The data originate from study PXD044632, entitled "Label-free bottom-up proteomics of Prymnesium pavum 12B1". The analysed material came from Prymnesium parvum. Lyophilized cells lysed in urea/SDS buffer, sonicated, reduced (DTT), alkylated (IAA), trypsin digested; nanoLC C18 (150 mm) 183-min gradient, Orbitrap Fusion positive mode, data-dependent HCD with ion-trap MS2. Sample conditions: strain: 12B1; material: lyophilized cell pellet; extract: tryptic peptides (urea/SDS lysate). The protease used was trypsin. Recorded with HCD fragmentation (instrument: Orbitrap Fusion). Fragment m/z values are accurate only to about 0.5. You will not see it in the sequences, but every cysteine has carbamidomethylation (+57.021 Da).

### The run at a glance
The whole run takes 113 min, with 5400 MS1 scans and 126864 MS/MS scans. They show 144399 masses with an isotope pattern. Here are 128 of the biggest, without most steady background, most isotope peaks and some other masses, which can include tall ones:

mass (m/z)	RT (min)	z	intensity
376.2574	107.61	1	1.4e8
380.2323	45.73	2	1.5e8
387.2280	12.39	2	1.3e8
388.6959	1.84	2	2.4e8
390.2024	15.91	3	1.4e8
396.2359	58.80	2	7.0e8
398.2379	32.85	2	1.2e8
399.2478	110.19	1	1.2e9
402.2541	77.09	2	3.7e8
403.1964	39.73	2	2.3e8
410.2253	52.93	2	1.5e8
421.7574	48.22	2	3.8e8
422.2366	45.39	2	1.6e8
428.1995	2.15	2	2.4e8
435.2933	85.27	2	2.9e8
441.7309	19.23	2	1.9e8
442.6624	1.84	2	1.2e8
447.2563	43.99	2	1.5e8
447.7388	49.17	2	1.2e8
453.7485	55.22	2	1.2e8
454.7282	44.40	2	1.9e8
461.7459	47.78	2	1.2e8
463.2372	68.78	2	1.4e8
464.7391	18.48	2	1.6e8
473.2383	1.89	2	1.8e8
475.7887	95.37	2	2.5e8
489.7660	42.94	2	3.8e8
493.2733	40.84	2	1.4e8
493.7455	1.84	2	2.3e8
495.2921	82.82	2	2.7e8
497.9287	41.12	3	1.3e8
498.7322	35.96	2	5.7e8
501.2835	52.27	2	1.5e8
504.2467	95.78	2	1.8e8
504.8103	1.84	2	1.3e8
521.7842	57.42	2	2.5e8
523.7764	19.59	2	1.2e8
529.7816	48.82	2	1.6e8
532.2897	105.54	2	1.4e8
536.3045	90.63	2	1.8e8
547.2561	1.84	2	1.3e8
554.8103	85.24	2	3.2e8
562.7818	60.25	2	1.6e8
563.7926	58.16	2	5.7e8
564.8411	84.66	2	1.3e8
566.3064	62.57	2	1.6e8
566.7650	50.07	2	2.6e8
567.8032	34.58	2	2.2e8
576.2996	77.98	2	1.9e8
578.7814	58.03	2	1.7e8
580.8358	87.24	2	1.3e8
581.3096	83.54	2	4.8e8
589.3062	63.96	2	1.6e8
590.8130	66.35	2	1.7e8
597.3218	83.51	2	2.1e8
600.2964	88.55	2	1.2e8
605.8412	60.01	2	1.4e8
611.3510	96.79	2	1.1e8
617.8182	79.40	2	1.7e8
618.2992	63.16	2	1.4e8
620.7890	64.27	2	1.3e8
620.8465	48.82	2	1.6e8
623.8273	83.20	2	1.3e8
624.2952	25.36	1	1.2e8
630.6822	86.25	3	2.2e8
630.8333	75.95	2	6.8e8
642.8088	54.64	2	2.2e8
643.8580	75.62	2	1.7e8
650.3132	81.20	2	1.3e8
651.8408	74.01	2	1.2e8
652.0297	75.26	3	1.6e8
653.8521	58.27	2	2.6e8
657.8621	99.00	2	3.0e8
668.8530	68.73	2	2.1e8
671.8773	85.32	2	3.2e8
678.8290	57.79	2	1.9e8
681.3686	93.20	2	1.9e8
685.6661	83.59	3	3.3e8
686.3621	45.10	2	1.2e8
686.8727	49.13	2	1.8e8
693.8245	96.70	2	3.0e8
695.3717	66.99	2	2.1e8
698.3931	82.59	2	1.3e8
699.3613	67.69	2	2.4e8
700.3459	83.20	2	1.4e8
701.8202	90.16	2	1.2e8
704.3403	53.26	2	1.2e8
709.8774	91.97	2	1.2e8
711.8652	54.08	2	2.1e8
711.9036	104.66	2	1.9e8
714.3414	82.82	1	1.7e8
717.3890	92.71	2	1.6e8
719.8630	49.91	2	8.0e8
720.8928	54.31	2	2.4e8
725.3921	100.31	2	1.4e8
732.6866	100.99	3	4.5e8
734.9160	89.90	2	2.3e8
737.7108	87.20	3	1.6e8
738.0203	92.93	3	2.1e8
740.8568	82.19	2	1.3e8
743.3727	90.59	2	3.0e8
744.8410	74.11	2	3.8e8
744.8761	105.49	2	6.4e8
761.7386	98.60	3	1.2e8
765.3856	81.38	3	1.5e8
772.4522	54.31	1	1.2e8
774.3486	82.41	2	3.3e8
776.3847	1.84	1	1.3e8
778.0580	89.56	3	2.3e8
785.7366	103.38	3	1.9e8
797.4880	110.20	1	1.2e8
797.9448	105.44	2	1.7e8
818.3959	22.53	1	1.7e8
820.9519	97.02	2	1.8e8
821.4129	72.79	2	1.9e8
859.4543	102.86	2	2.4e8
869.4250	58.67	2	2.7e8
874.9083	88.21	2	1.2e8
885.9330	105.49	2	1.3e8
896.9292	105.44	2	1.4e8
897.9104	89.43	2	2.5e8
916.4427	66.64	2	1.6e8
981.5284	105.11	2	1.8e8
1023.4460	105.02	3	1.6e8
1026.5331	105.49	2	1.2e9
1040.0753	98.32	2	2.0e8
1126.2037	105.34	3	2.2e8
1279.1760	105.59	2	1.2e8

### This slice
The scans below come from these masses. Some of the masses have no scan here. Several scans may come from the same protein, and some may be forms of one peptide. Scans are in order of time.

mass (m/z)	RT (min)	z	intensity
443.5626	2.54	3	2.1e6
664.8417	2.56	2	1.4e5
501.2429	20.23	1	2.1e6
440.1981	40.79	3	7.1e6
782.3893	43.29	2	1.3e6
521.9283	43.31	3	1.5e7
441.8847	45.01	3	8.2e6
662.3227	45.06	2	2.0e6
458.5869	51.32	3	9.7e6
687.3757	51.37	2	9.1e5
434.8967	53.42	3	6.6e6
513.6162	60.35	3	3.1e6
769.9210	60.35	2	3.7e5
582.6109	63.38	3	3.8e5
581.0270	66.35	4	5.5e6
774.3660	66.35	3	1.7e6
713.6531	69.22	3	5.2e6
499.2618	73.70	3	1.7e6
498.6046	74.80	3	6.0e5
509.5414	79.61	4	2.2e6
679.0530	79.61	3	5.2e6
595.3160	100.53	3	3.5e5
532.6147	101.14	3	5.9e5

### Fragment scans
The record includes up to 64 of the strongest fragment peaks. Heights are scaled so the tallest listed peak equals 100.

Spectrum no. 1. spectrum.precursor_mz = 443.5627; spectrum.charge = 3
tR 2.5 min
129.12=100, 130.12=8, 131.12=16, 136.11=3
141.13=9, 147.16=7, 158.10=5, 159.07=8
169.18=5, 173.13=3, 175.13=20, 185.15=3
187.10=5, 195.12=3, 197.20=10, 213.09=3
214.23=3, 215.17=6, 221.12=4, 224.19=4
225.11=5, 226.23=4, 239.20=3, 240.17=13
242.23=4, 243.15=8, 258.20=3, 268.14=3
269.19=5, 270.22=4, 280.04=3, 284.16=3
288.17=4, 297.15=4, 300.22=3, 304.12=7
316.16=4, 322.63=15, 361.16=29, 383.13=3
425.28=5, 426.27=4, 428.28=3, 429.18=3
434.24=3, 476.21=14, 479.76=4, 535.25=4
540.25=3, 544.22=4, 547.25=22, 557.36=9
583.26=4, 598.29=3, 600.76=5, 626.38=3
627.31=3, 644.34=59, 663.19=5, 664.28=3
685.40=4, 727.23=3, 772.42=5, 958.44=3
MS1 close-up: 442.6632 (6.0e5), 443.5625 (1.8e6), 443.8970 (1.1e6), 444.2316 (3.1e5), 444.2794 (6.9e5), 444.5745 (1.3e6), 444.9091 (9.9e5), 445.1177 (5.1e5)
Ranked matches:
  KLEGEKPADGER	0.99
Protein: Coatomer subunit beta' (AB1Y20_023666, A0AB34JF09)
Ion assignments: 644.34 y6 | 361.16 y3 | 547.25 y5 | 175.13 y1 | 322.63 y6^2+ | 476.21 y4 | 557.36 b5 | 304.12 y2 | 772.42 y7 | 158.10 y1-NH3 | 600.76 y11^2+ | 544.22 y10^2+ | 224.19 b2-H2O | 685.40 b6 | 479.76 y9^2+ | 242.23 b2 | 214.23 a2 | 958.44 y9 | 428.28 b4 | 540.25 b5-NH3

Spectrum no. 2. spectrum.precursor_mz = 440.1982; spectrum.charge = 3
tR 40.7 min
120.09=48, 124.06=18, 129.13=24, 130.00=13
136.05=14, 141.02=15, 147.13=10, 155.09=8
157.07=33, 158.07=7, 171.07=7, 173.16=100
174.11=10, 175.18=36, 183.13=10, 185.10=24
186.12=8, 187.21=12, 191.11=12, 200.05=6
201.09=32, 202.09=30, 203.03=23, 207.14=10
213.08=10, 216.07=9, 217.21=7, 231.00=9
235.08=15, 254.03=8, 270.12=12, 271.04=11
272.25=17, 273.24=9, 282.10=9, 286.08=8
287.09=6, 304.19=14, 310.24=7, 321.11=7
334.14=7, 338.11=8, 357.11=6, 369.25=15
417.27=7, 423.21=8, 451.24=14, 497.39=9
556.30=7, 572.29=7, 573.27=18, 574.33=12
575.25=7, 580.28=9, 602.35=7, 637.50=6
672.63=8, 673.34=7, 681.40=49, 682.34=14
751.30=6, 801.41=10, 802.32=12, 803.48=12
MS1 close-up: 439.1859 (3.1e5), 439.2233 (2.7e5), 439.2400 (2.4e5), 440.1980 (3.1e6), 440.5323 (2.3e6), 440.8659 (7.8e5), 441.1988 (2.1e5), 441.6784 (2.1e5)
Ranked matches:
  QEVEAENGSAER	0.90
Protein: KATNIP domain-containing protein (AB1Y20_009755, A0AB34K636)
Ion assignments: 175.18 y1 | 157.07 y1-H2O | 304.19 y2 | 286.08 y2-H2O | 417.27 y8^2+

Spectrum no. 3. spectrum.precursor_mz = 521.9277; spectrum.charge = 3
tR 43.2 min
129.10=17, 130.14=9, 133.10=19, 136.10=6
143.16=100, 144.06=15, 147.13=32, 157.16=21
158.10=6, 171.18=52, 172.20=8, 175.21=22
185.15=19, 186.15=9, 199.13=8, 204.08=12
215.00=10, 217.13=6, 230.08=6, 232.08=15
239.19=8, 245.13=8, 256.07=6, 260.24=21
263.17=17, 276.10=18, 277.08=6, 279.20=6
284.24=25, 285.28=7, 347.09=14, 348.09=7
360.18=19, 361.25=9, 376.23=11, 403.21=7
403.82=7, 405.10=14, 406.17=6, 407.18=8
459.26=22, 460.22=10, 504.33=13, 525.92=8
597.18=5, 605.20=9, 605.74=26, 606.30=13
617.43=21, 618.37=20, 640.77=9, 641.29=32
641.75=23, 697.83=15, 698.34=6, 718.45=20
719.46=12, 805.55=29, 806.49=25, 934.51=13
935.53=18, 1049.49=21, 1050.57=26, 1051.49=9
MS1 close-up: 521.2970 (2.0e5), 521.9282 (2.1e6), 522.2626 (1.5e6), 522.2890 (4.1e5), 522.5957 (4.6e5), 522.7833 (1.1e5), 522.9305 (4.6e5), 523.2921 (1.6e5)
Ranked matches:
  GLLACDESTGTVGKR	0.99
Protein: Fructose-bisphosphate aldolase (AB1Y20_009812, A0AB34K5M0)
Ion assignments: 143.16 a2 | 171.18 b2 | 641.29 y12^2+ | 805.55 y8 | 605.74 y11^2+ | 284.24 b3 | 459.26 y4 | 175.21 y1 | 617.43 y6 | 157.16 y1-H2O | 1049.49 y10 | 718.45 y7 | 360.18 y3 | 697.83 y13^2+ | 934.51 y9 | 719.46 y7 M+1 | 403.21 y8^2+

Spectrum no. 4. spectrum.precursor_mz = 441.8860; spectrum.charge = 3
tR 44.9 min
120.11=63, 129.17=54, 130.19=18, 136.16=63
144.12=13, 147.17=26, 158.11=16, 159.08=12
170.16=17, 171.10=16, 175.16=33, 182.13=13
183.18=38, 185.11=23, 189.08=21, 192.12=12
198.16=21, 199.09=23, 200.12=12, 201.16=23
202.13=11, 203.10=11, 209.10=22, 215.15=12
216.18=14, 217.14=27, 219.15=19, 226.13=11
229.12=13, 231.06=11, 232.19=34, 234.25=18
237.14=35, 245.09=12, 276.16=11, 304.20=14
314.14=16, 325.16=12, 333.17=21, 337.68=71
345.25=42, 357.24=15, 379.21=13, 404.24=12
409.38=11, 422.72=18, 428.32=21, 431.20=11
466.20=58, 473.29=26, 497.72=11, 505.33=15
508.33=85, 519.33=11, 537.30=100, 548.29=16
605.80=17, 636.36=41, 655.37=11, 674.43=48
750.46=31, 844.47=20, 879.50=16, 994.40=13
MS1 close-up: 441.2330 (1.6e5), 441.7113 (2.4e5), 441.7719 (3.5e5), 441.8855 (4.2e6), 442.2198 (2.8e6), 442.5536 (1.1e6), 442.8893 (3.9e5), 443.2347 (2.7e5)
Ranked matches:
  GGTYTGIHASGFR	0.90
Protein: RNA helicase (AB1Y20_005435, A0AB34J456)
Ion assignments: 537.30 y5 or b6 | 337.68 y6^2+ | 136.16 immonium Y | 120.11 immonium F | 466.20 y4 | 674.43 y6 | 175.16 y1 | 473.29 y9^2+ or b10^2+ | 198.16 b3-H2O | 844.47 y8 | 422.72 y8^2+ | 605.80 y11^2+ | 158.11 y1-NH3 | 304.20 y2-H2O | 216.18 b3 | 379.21 y3 or b4 | 404.24 y11^3+

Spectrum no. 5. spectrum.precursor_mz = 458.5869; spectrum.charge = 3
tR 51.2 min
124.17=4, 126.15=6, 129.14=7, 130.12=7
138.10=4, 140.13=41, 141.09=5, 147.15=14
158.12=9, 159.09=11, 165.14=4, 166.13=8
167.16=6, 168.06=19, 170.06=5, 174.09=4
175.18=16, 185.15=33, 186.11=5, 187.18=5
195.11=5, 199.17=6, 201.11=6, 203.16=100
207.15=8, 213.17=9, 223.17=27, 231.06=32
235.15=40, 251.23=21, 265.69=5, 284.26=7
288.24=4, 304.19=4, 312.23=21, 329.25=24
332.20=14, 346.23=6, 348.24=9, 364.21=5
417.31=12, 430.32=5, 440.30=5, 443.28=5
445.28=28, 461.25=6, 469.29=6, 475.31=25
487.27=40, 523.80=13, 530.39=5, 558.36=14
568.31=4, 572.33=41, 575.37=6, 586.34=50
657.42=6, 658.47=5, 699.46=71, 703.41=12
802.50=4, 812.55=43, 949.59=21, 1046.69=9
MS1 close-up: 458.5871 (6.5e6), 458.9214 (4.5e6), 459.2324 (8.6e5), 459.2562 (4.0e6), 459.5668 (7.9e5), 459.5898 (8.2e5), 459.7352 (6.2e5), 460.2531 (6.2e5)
Ranked matches:
  TEPPHIIVGTPGR	0.99
Protein: RNA helicase (AB1Y20_005435, A0AB34J456)
Ion assignments: 203.16 a2 | 699.46 y7 | 586.34 y6 | 812.55 y8 | 487.27 y5 | 231.06 b2 | 475.31 y9^2+ | 329.25 y3 | 312.23 y3-NH3 | 949.59 y9 | 175.18 y1 | 158.12 y1-NH3 | 1046.69 y10 | 213.17 b2-H2O | 469.29 y5-H2O | 657.42 b6-H2O | 430.32 y4 | 568.31 y6-H2O

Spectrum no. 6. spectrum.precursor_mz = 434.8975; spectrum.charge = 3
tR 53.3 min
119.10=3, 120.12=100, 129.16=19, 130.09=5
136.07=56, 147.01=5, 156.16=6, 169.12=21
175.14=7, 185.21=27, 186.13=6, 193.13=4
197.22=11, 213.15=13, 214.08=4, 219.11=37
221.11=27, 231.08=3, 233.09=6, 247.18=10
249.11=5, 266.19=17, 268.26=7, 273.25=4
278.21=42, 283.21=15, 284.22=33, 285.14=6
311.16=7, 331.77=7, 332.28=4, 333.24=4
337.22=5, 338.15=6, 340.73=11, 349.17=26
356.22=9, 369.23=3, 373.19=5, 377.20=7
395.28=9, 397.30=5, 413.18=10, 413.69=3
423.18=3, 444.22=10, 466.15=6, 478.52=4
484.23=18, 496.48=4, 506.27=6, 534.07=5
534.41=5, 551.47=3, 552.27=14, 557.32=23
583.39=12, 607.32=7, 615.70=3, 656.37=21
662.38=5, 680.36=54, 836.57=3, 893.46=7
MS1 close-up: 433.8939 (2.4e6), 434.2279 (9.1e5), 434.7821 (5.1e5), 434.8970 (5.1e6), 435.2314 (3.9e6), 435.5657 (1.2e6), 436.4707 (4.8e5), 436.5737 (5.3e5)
Ranked matches:
  VFYGGVPVAEHK	0.99
Protein: RNA helicase (AB1Y20_005435, A0AB34J456)
Ion assignments: 120.12 immonium F | 136.07 immonium Y | 680.36 y6 | 219.11 a2 | 284.22 y2 | 129.16 y1-H2O | 484.23 y4 | 266.19 y2-H2O | 583.39 y5 | 340.73 y6^2+ | 413.18 y3 | 247.18 b2 | 395.28 y3-H2O | 893.46 y9 | 506.27 b5-H2O | 662.38 y6-H2O | 836.57 y8

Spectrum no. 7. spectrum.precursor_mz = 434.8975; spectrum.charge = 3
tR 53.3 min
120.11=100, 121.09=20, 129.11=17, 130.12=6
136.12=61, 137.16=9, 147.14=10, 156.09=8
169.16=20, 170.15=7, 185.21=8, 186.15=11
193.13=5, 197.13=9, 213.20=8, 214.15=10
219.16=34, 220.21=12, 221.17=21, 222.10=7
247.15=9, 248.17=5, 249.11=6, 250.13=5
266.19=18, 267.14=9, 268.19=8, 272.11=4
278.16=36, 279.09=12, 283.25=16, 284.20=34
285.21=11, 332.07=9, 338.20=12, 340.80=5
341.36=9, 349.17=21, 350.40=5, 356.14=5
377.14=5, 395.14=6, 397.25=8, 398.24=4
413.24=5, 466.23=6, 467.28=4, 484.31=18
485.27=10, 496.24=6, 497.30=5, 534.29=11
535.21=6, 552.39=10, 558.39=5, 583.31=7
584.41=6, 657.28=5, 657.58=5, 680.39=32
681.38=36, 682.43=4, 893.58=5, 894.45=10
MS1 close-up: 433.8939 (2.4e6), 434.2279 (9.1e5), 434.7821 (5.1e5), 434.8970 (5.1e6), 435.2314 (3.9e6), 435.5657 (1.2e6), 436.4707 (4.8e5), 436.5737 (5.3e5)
The same precursor as scan 6 and at about the same time. The peaks in common include that scan's b2, y2, y3, y4, y5, y6, y6^2+ and y9.
Ranked matches:
  VFYGGVPVAEHK	0.99
Protein: RNA helicase (AB1Y20_005435, A0AB34J456)
Ion assignments: 120.11 immonium F | 136.12 immonium Y | 219.16 a2 | 284.20 y2 | 680.39 y6 | 484.31 y4 | 266.19 y2-H2O | 129.11 y1-H2O | 147.14 y1 | 247.15 b2 | 583.31 y5 | 466.23 y4-H2O | 395.14 y3-H2O | 893.58 y9 | 340.80 y6^2+ | 413.24 y3

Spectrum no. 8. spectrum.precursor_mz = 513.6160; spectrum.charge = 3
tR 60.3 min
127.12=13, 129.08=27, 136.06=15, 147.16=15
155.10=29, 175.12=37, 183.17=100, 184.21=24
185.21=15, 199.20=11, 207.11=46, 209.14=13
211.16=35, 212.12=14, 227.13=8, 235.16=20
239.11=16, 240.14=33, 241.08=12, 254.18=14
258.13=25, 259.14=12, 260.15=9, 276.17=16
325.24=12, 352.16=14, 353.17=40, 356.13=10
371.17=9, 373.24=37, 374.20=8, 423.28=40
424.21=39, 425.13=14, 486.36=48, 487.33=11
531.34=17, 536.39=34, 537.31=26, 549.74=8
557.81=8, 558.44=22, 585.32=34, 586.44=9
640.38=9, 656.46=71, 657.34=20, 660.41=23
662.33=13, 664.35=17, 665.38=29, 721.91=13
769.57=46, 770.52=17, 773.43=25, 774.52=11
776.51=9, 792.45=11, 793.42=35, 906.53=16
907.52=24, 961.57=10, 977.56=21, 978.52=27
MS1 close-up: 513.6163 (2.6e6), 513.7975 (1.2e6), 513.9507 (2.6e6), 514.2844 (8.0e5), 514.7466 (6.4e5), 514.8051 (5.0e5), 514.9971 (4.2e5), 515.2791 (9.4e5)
Ranked matches:
  PILTHANQQIFTR	0.99
Protein: 40S ribosomal protein S25 (AB1Y20_011344, A0AB34IMA9)
Ion assignments: 183.17 a2 | 423.28 y3 | 175.12 y1 | 211.16 b2 | 536.39 y4 | 258.13 y2-H2O | 977.56 y8 | 664.35 y5 | 276.17 y2 | 906.53 y7 | 792.45 y6 | 557.81 y9^2+

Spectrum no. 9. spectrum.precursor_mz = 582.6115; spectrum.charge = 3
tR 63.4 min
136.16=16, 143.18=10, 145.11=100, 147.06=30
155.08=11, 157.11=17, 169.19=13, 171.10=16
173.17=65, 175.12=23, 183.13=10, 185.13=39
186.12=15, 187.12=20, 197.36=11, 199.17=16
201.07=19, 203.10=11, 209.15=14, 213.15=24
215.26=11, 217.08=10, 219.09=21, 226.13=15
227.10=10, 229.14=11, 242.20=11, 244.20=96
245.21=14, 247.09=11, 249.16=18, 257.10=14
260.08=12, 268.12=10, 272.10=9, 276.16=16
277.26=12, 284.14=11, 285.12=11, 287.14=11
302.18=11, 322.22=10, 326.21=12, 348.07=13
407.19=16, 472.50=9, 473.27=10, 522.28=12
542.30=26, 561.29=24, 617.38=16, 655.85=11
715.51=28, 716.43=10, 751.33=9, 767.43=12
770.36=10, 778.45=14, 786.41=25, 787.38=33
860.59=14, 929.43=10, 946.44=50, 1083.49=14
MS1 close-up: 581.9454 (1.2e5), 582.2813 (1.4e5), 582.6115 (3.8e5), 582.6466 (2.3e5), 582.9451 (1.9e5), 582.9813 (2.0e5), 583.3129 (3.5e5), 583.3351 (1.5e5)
Ranked matches:
  TAETLFHCAPNVETR	0.99
Protein: Armadillo repeat-containing protein 8 (AB1Y20_017624, A0AB34JKS0)
Ion assignments: 145.11 a2 | 173.17 b2 | 946.44 y8 | 787.38 y13^2+ | 715.51 y6 | 542.30 y9^2+ | 786.41 y7 | 175.12 y1 | 157.11 y1-H2O | 276.16 y2 | 1083.49 y9 | 155.08 b2-H2O | 302.18 b3 | 203.10 y3^2+ | 284.14 b3-H2O | 716.43 y6 M+1 | 929.43 y8-NH3

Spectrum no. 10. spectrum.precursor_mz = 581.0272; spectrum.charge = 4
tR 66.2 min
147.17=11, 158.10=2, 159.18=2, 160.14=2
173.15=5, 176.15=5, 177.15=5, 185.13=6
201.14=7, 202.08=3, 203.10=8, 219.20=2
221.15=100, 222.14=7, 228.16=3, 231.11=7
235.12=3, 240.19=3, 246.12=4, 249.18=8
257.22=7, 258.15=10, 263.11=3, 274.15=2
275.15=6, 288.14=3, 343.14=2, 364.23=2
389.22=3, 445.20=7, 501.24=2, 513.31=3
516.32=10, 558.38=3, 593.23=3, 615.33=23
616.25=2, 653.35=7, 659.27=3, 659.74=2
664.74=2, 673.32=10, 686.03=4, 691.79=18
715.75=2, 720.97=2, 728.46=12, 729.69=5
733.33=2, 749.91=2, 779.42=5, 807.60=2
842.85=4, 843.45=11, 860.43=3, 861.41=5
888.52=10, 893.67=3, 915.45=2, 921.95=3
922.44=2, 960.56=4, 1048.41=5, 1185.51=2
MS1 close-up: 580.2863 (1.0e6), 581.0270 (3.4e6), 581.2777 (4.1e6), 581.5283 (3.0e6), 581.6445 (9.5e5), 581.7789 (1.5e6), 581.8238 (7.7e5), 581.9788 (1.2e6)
Ranked matches:
  TFDDGTADRPYGHCIVAGIQK	0.99
Protein: 60S ribosomal protein L27 (AB1Y20_004269, A0AB34J9C9)
Ion assignments: 221.15 a2 | 615.33 y6 | 691.79 y19^3+ | 728.46 y7 | 147.17 y1 | 258.15 y2-NH3 | 888.52 y8 | 516.32 y5 | 249.18 b2 | 231.11 b2-H2O | 445.20 y4 | 275.15 y2 | 842.85 y15^2+ | 893.67 y16^2+ | 513.31 y9^2+ | 921.95 y17^2+ | 807.60 y14^2+ | 749.91 y13^2+ | 364.23 b3 | 616.25 y6 M+1

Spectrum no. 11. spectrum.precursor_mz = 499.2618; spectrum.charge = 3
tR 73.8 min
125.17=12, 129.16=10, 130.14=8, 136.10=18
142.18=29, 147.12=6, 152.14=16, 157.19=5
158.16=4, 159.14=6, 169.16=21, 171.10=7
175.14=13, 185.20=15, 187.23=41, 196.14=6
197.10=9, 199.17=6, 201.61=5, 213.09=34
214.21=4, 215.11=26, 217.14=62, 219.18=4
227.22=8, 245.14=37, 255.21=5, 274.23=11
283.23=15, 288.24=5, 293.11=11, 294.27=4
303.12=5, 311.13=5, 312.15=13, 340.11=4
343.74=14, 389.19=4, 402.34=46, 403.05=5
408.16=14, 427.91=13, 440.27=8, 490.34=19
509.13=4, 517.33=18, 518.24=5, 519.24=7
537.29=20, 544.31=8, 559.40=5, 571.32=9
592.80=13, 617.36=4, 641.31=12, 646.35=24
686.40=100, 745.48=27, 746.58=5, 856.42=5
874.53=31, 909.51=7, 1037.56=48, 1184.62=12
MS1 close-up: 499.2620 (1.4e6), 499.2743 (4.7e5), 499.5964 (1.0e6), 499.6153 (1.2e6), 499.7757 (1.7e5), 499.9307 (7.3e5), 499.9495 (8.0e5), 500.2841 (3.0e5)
Ranked matches:
  LTPFYEVEDVRK	0.99
Protein: Peptidase M20 dimerisation domain-containing protein (AB1Y20_004165, A0AB34J9Q2)
Ion assignments: 1037.56 y8 | 402.34 y3 | 187.23 a2 | 874.53 y7 | 745.48 y6 | 215.11 b2 | 646.35 y5 | 490.34 b8^2+ | 517.33 y4 | 136.10 immonium Y | 152.14 y2^2+ | 312.15 b3 | 592.80 y9^2+ | 427.91 y10^3+ | 641.31 y10^2+ | 1184.62 y9 | 129.16 y1-H2O | 197.10 b2-H2O | 519.24 y8^2+ | 147.12 y1 | 201.61 y3^2+ | 746.58 y6 M+1 | 303.12 y2 | 518.24 y4 M+1

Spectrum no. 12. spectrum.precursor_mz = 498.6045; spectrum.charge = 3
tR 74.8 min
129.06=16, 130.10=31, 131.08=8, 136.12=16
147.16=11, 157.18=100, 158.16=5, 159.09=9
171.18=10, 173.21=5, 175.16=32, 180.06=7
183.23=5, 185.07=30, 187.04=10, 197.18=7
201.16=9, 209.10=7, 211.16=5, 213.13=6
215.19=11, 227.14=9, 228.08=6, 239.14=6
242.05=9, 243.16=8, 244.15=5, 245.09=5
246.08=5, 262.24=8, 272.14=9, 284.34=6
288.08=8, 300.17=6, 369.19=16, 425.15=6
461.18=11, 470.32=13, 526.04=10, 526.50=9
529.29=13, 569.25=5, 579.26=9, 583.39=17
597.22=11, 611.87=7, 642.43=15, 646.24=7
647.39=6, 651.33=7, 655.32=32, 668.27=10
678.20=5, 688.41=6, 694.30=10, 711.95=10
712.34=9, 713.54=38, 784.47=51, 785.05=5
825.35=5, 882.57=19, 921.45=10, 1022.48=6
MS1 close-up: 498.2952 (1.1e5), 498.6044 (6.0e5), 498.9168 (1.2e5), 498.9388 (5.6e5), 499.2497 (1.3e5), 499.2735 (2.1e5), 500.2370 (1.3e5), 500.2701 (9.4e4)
Ranked matches:
  ALSGEDHAALQLLR	0.99
Protein: DnaJ homolog subfamily C member 3 (AB1Y20_003470, A0AB34JEB1)
Ion assignments: 157.18 a2 | 784.47 y7 | 713.54 y6 | 655.32 y12^2+ | 175.16 y1 | 185.07 b2 | 583.39 y10^2+ | 642.43 y5 | 529.29 y4 | 461.18 y8^2+ | 921.45 y8 | 711.95 y13^2+ | 201.16 y3^2+ | 272.14 b3 | 288.08 y2 | 611.87 y11^2+ | 651.33 b13-H2O^2+

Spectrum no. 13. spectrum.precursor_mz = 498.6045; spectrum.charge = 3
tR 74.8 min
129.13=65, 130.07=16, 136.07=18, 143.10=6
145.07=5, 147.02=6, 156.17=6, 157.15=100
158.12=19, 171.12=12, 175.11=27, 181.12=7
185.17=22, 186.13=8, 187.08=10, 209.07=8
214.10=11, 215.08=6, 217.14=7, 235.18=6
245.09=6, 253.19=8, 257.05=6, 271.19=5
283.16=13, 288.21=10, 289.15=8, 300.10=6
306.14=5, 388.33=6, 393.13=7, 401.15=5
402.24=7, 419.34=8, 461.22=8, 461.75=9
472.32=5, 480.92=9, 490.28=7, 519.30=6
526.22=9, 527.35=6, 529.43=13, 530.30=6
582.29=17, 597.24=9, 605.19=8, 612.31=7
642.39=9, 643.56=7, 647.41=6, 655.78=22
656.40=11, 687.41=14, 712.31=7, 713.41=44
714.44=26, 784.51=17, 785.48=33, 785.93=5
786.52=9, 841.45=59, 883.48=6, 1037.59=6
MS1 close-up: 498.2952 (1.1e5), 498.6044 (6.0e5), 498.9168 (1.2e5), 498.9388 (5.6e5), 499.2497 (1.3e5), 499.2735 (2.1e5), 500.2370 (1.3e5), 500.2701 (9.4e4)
The same precursor as scan 12 and at about the same time. The peaks in common include scan 12's b2, y1, y2, y4, y5, y6, y7 and y12^2+.
Ranked matches:
  ALSGEDHAALQLLR	0.99
Protein: DnaJ homolog subfamily C member 3 (AB1Y20_003470, A0AB34JEB1)
Ion assignments: 157.15 a2 or y1-H2O | 713.41 y6 | 175.11 y1 | 714.44 y6 M+1 | 185.17 b2 | 655.78 y12^2+ | 784.51 y7 | 529.43 y4 | 288.21 y2 | 642.39 y5 | 461.75 y8^2+ | 530.30 y4 M+1 | 271.19 y2-NH3 | 401.15 y3

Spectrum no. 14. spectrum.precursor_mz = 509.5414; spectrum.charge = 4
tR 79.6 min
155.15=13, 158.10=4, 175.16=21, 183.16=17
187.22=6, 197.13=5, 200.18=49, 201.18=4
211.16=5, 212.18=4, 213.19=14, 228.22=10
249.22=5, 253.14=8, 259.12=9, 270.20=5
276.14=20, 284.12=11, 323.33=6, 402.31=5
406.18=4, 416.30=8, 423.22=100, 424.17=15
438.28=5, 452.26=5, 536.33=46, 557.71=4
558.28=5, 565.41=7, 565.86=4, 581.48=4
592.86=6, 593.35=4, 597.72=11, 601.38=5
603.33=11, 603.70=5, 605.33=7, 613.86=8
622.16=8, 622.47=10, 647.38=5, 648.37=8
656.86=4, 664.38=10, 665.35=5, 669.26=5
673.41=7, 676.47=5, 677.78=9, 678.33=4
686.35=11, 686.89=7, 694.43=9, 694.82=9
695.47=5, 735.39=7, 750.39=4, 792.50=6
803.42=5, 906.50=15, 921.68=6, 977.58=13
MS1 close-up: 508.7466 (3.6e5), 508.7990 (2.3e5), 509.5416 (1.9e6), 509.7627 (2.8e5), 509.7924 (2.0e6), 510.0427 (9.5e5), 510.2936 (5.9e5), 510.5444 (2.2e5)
Compared with scan 8, this peptide measures about 496.31 Da heavier. The peaks in common include that scan's y2, y3, y4, y5, y6, y7, y8 and y9^2+.
Ranked matches:
  NLIRPILTHANQQIFTR	0.99
Protein: 40S ribosomal protein S25 (AB1Y20_011344, A0AB34IMA9)
Ion assignments: 423.22 y3 | 200.18 a2 | 536.33 y4 | 175.16 y1 | 276.14 y2 | 906.50 y7 | 424.17 y3 M+1 | 977.58 y8 | 603.33 y15^3+ | 686.35 b12^2+ | 228.22 b2 | 622.47 b11^2+ | 664.38 y5 | 259.12 y2-NH3 | 565.41 b10^2+ | 792.50 y6 | 921.68 b8 | 249.22 b4^2+ | 665.35 y5 M+1 | 647.38 y5-NH3 | 211.16 b2-NH3 | 750.39 b13^2+ | 158.10 y1-NH3 | 557.71 y9^2+

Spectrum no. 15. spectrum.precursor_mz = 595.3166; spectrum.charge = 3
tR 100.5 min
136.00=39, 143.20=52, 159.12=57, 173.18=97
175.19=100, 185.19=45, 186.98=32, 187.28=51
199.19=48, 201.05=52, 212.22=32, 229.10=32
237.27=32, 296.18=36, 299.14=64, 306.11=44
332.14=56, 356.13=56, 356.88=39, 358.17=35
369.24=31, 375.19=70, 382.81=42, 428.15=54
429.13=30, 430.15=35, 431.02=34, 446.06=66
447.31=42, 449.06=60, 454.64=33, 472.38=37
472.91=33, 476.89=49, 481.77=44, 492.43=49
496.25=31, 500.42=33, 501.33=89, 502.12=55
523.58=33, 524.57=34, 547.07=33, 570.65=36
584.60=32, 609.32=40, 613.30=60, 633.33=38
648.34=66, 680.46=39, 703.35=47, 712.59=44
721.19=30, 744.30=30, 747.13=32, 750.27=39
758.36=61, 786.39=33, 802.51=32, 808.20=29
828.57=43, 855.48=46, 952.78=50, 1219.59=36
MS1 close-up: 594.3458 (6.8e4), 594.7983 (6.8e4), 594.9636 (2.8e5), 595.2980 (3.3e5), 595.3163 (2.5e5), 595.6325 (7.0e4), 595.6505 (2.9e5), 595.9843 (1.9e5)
Ranked matches: no confident match

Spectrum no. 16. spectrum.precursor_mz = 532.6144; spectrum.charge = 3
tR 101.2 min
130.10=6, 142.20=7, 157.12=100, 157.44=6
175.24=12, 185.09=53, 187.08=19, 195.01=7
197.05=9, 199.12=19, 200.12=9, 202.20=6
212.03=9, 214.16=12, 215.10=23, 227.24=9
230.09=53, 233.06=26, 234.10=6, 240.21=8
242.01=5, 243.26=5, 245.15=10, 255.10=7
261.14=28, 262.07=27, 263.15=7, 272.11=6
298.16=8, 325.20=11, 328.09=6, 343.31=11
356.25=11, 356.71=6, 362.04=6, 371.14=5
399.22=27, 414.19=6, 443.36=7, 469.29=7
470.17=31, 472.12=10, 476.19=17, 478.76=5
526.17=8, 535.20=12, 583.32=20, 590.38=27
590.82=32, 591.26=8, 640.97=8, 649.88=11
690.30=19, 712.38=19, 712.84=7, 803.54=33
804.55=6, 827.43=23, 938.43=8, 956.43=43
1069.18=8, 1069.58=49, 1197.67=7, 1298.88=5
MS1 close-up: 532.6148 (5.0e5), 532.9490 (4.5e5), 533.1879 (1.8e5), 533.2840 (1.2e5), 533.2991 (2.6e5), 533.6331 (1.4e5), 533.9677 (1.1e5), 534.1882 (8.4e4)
Ranked matches:
  ALITQLEDELAHSR	0.99
Protein: Uncharacterized protein (AB1Y20_008040, A0AB34ITG7)
Ion assignments: 157.12 a2 or y1-H2O | 185.09 b2 | 1069.58 y9 | 956.43 y8 | 470.17 y4 | 590.38 b11-H2O^2+ or y10-H2O^2+ | 399.22 y3 or b4 | 827.43 y7 | 583.32 y5 | 712.38 y6 | 535.20 y9^2+ | 175.24 y1 | 649.88 y11^2+ | 245.15 y2-NH3 | 640.97 y11-H2O^2+ | 938.43 y8-H2O | 298.16 b3 | 414.19 y7^2+ | 356.71 y6^2+ | 478.76 y8^2+

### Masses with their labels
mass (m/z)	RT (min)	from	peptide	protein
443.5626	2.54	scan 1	KLEGEKPADGER	Coatomer subunit beta' (A0AB34JF09)
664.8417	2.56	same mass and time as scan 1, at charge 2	KLEGEKPADGER	Coatomer subunit beta' (A0AB34JF09)
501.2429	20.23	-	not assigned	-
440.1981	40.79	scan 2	QEVEAENGSAER	KATNIP domain-containing protein (A0AB34K636)
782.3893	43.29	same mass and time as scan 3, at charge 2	GLLACDESTGTVGKR	Fructose-bisphosphate aldolase (A0AB34K5M0)
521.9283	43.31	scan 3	GLLACDESTGTVGKR	Fructose-bisphosphate aldolase (A0AB34K5M0)
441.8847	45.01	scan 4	GGTYTGIHASGFR	RNA helicase (A0AB34J456)
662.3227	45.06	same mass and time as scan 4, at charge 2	GGTYTGIHASGFR	RNA helicase (A0AB34J456)
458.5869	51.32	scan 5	TEPPHIIVGTPGR	RNA helicase (A0AB34J456)
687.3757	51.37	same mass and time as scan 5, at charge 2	TEPPHIIVGTPGR	RNA helicase (A0AB34J456)
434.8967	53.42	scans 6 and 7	VFYGGVPVAEHK	RNA helicase (A0AB34J456)
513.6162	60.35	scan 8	PILTHANQQIFTR	40S ribosomal protein S25 (A0AB34IMA9)
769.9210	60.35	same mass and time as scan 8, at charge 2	PILTHANQQIFTR	40S ribosomal protein S25 (A0AB34IMA9)
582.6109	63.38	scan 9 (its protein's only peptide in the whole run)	TAETLFHCAPNVETR	Armadillo repeat-containing protein 8 (A0AB34JKS0) (rests on one peptide)
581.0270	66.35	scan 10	TFDDGTADRPYGHCIVAGIQK	60S ribosomal protein L27 (A0AB34J9C9)
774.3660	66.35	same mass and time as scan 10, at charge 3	TFDDGTADRPYGHCIVAGIQK	60S ribosomal protein L27 (A0AB34J9C9)
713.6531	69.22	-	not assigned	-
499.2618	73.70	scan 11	LTPFYEVEDVRK	Peptidase M20 dimerisation domain-containing protein (A0AB34J9Q2)
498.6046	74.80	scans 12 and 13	ALSGEDHAALQLLR	DnaJ homolog subfamily C member 3 (A0AB34JEB1)
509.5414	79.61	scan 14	NLIRPILTHANQQIFTR	40S ribosomal protein S25 (A0AB34IMA9)
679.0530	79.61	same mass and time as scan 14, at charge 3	NLIRPILTHANQQIFTR	40S ribosomal protein S25 (A0AB34IMA9)
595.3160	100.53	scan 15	not assigned	-
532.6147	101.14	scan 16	ALITQLEDELAHSR	Uncharacterized protein (A0AB34ITG7)

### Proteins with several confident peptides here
- Scans 4, 5, 6 and 7: 3 peptides of RNA helicase (AB1Y20_005435, A0AB34J456). These scans cover residues 31-43, 142-153 and 158-170 of its 420 residues.
- Scans 8 and 14: 2 peptides of 40S ribosomal protein S25 (AB1Y20_011344, A0AB34IMA9). These scans cover residues 119-135 of its 139 residues.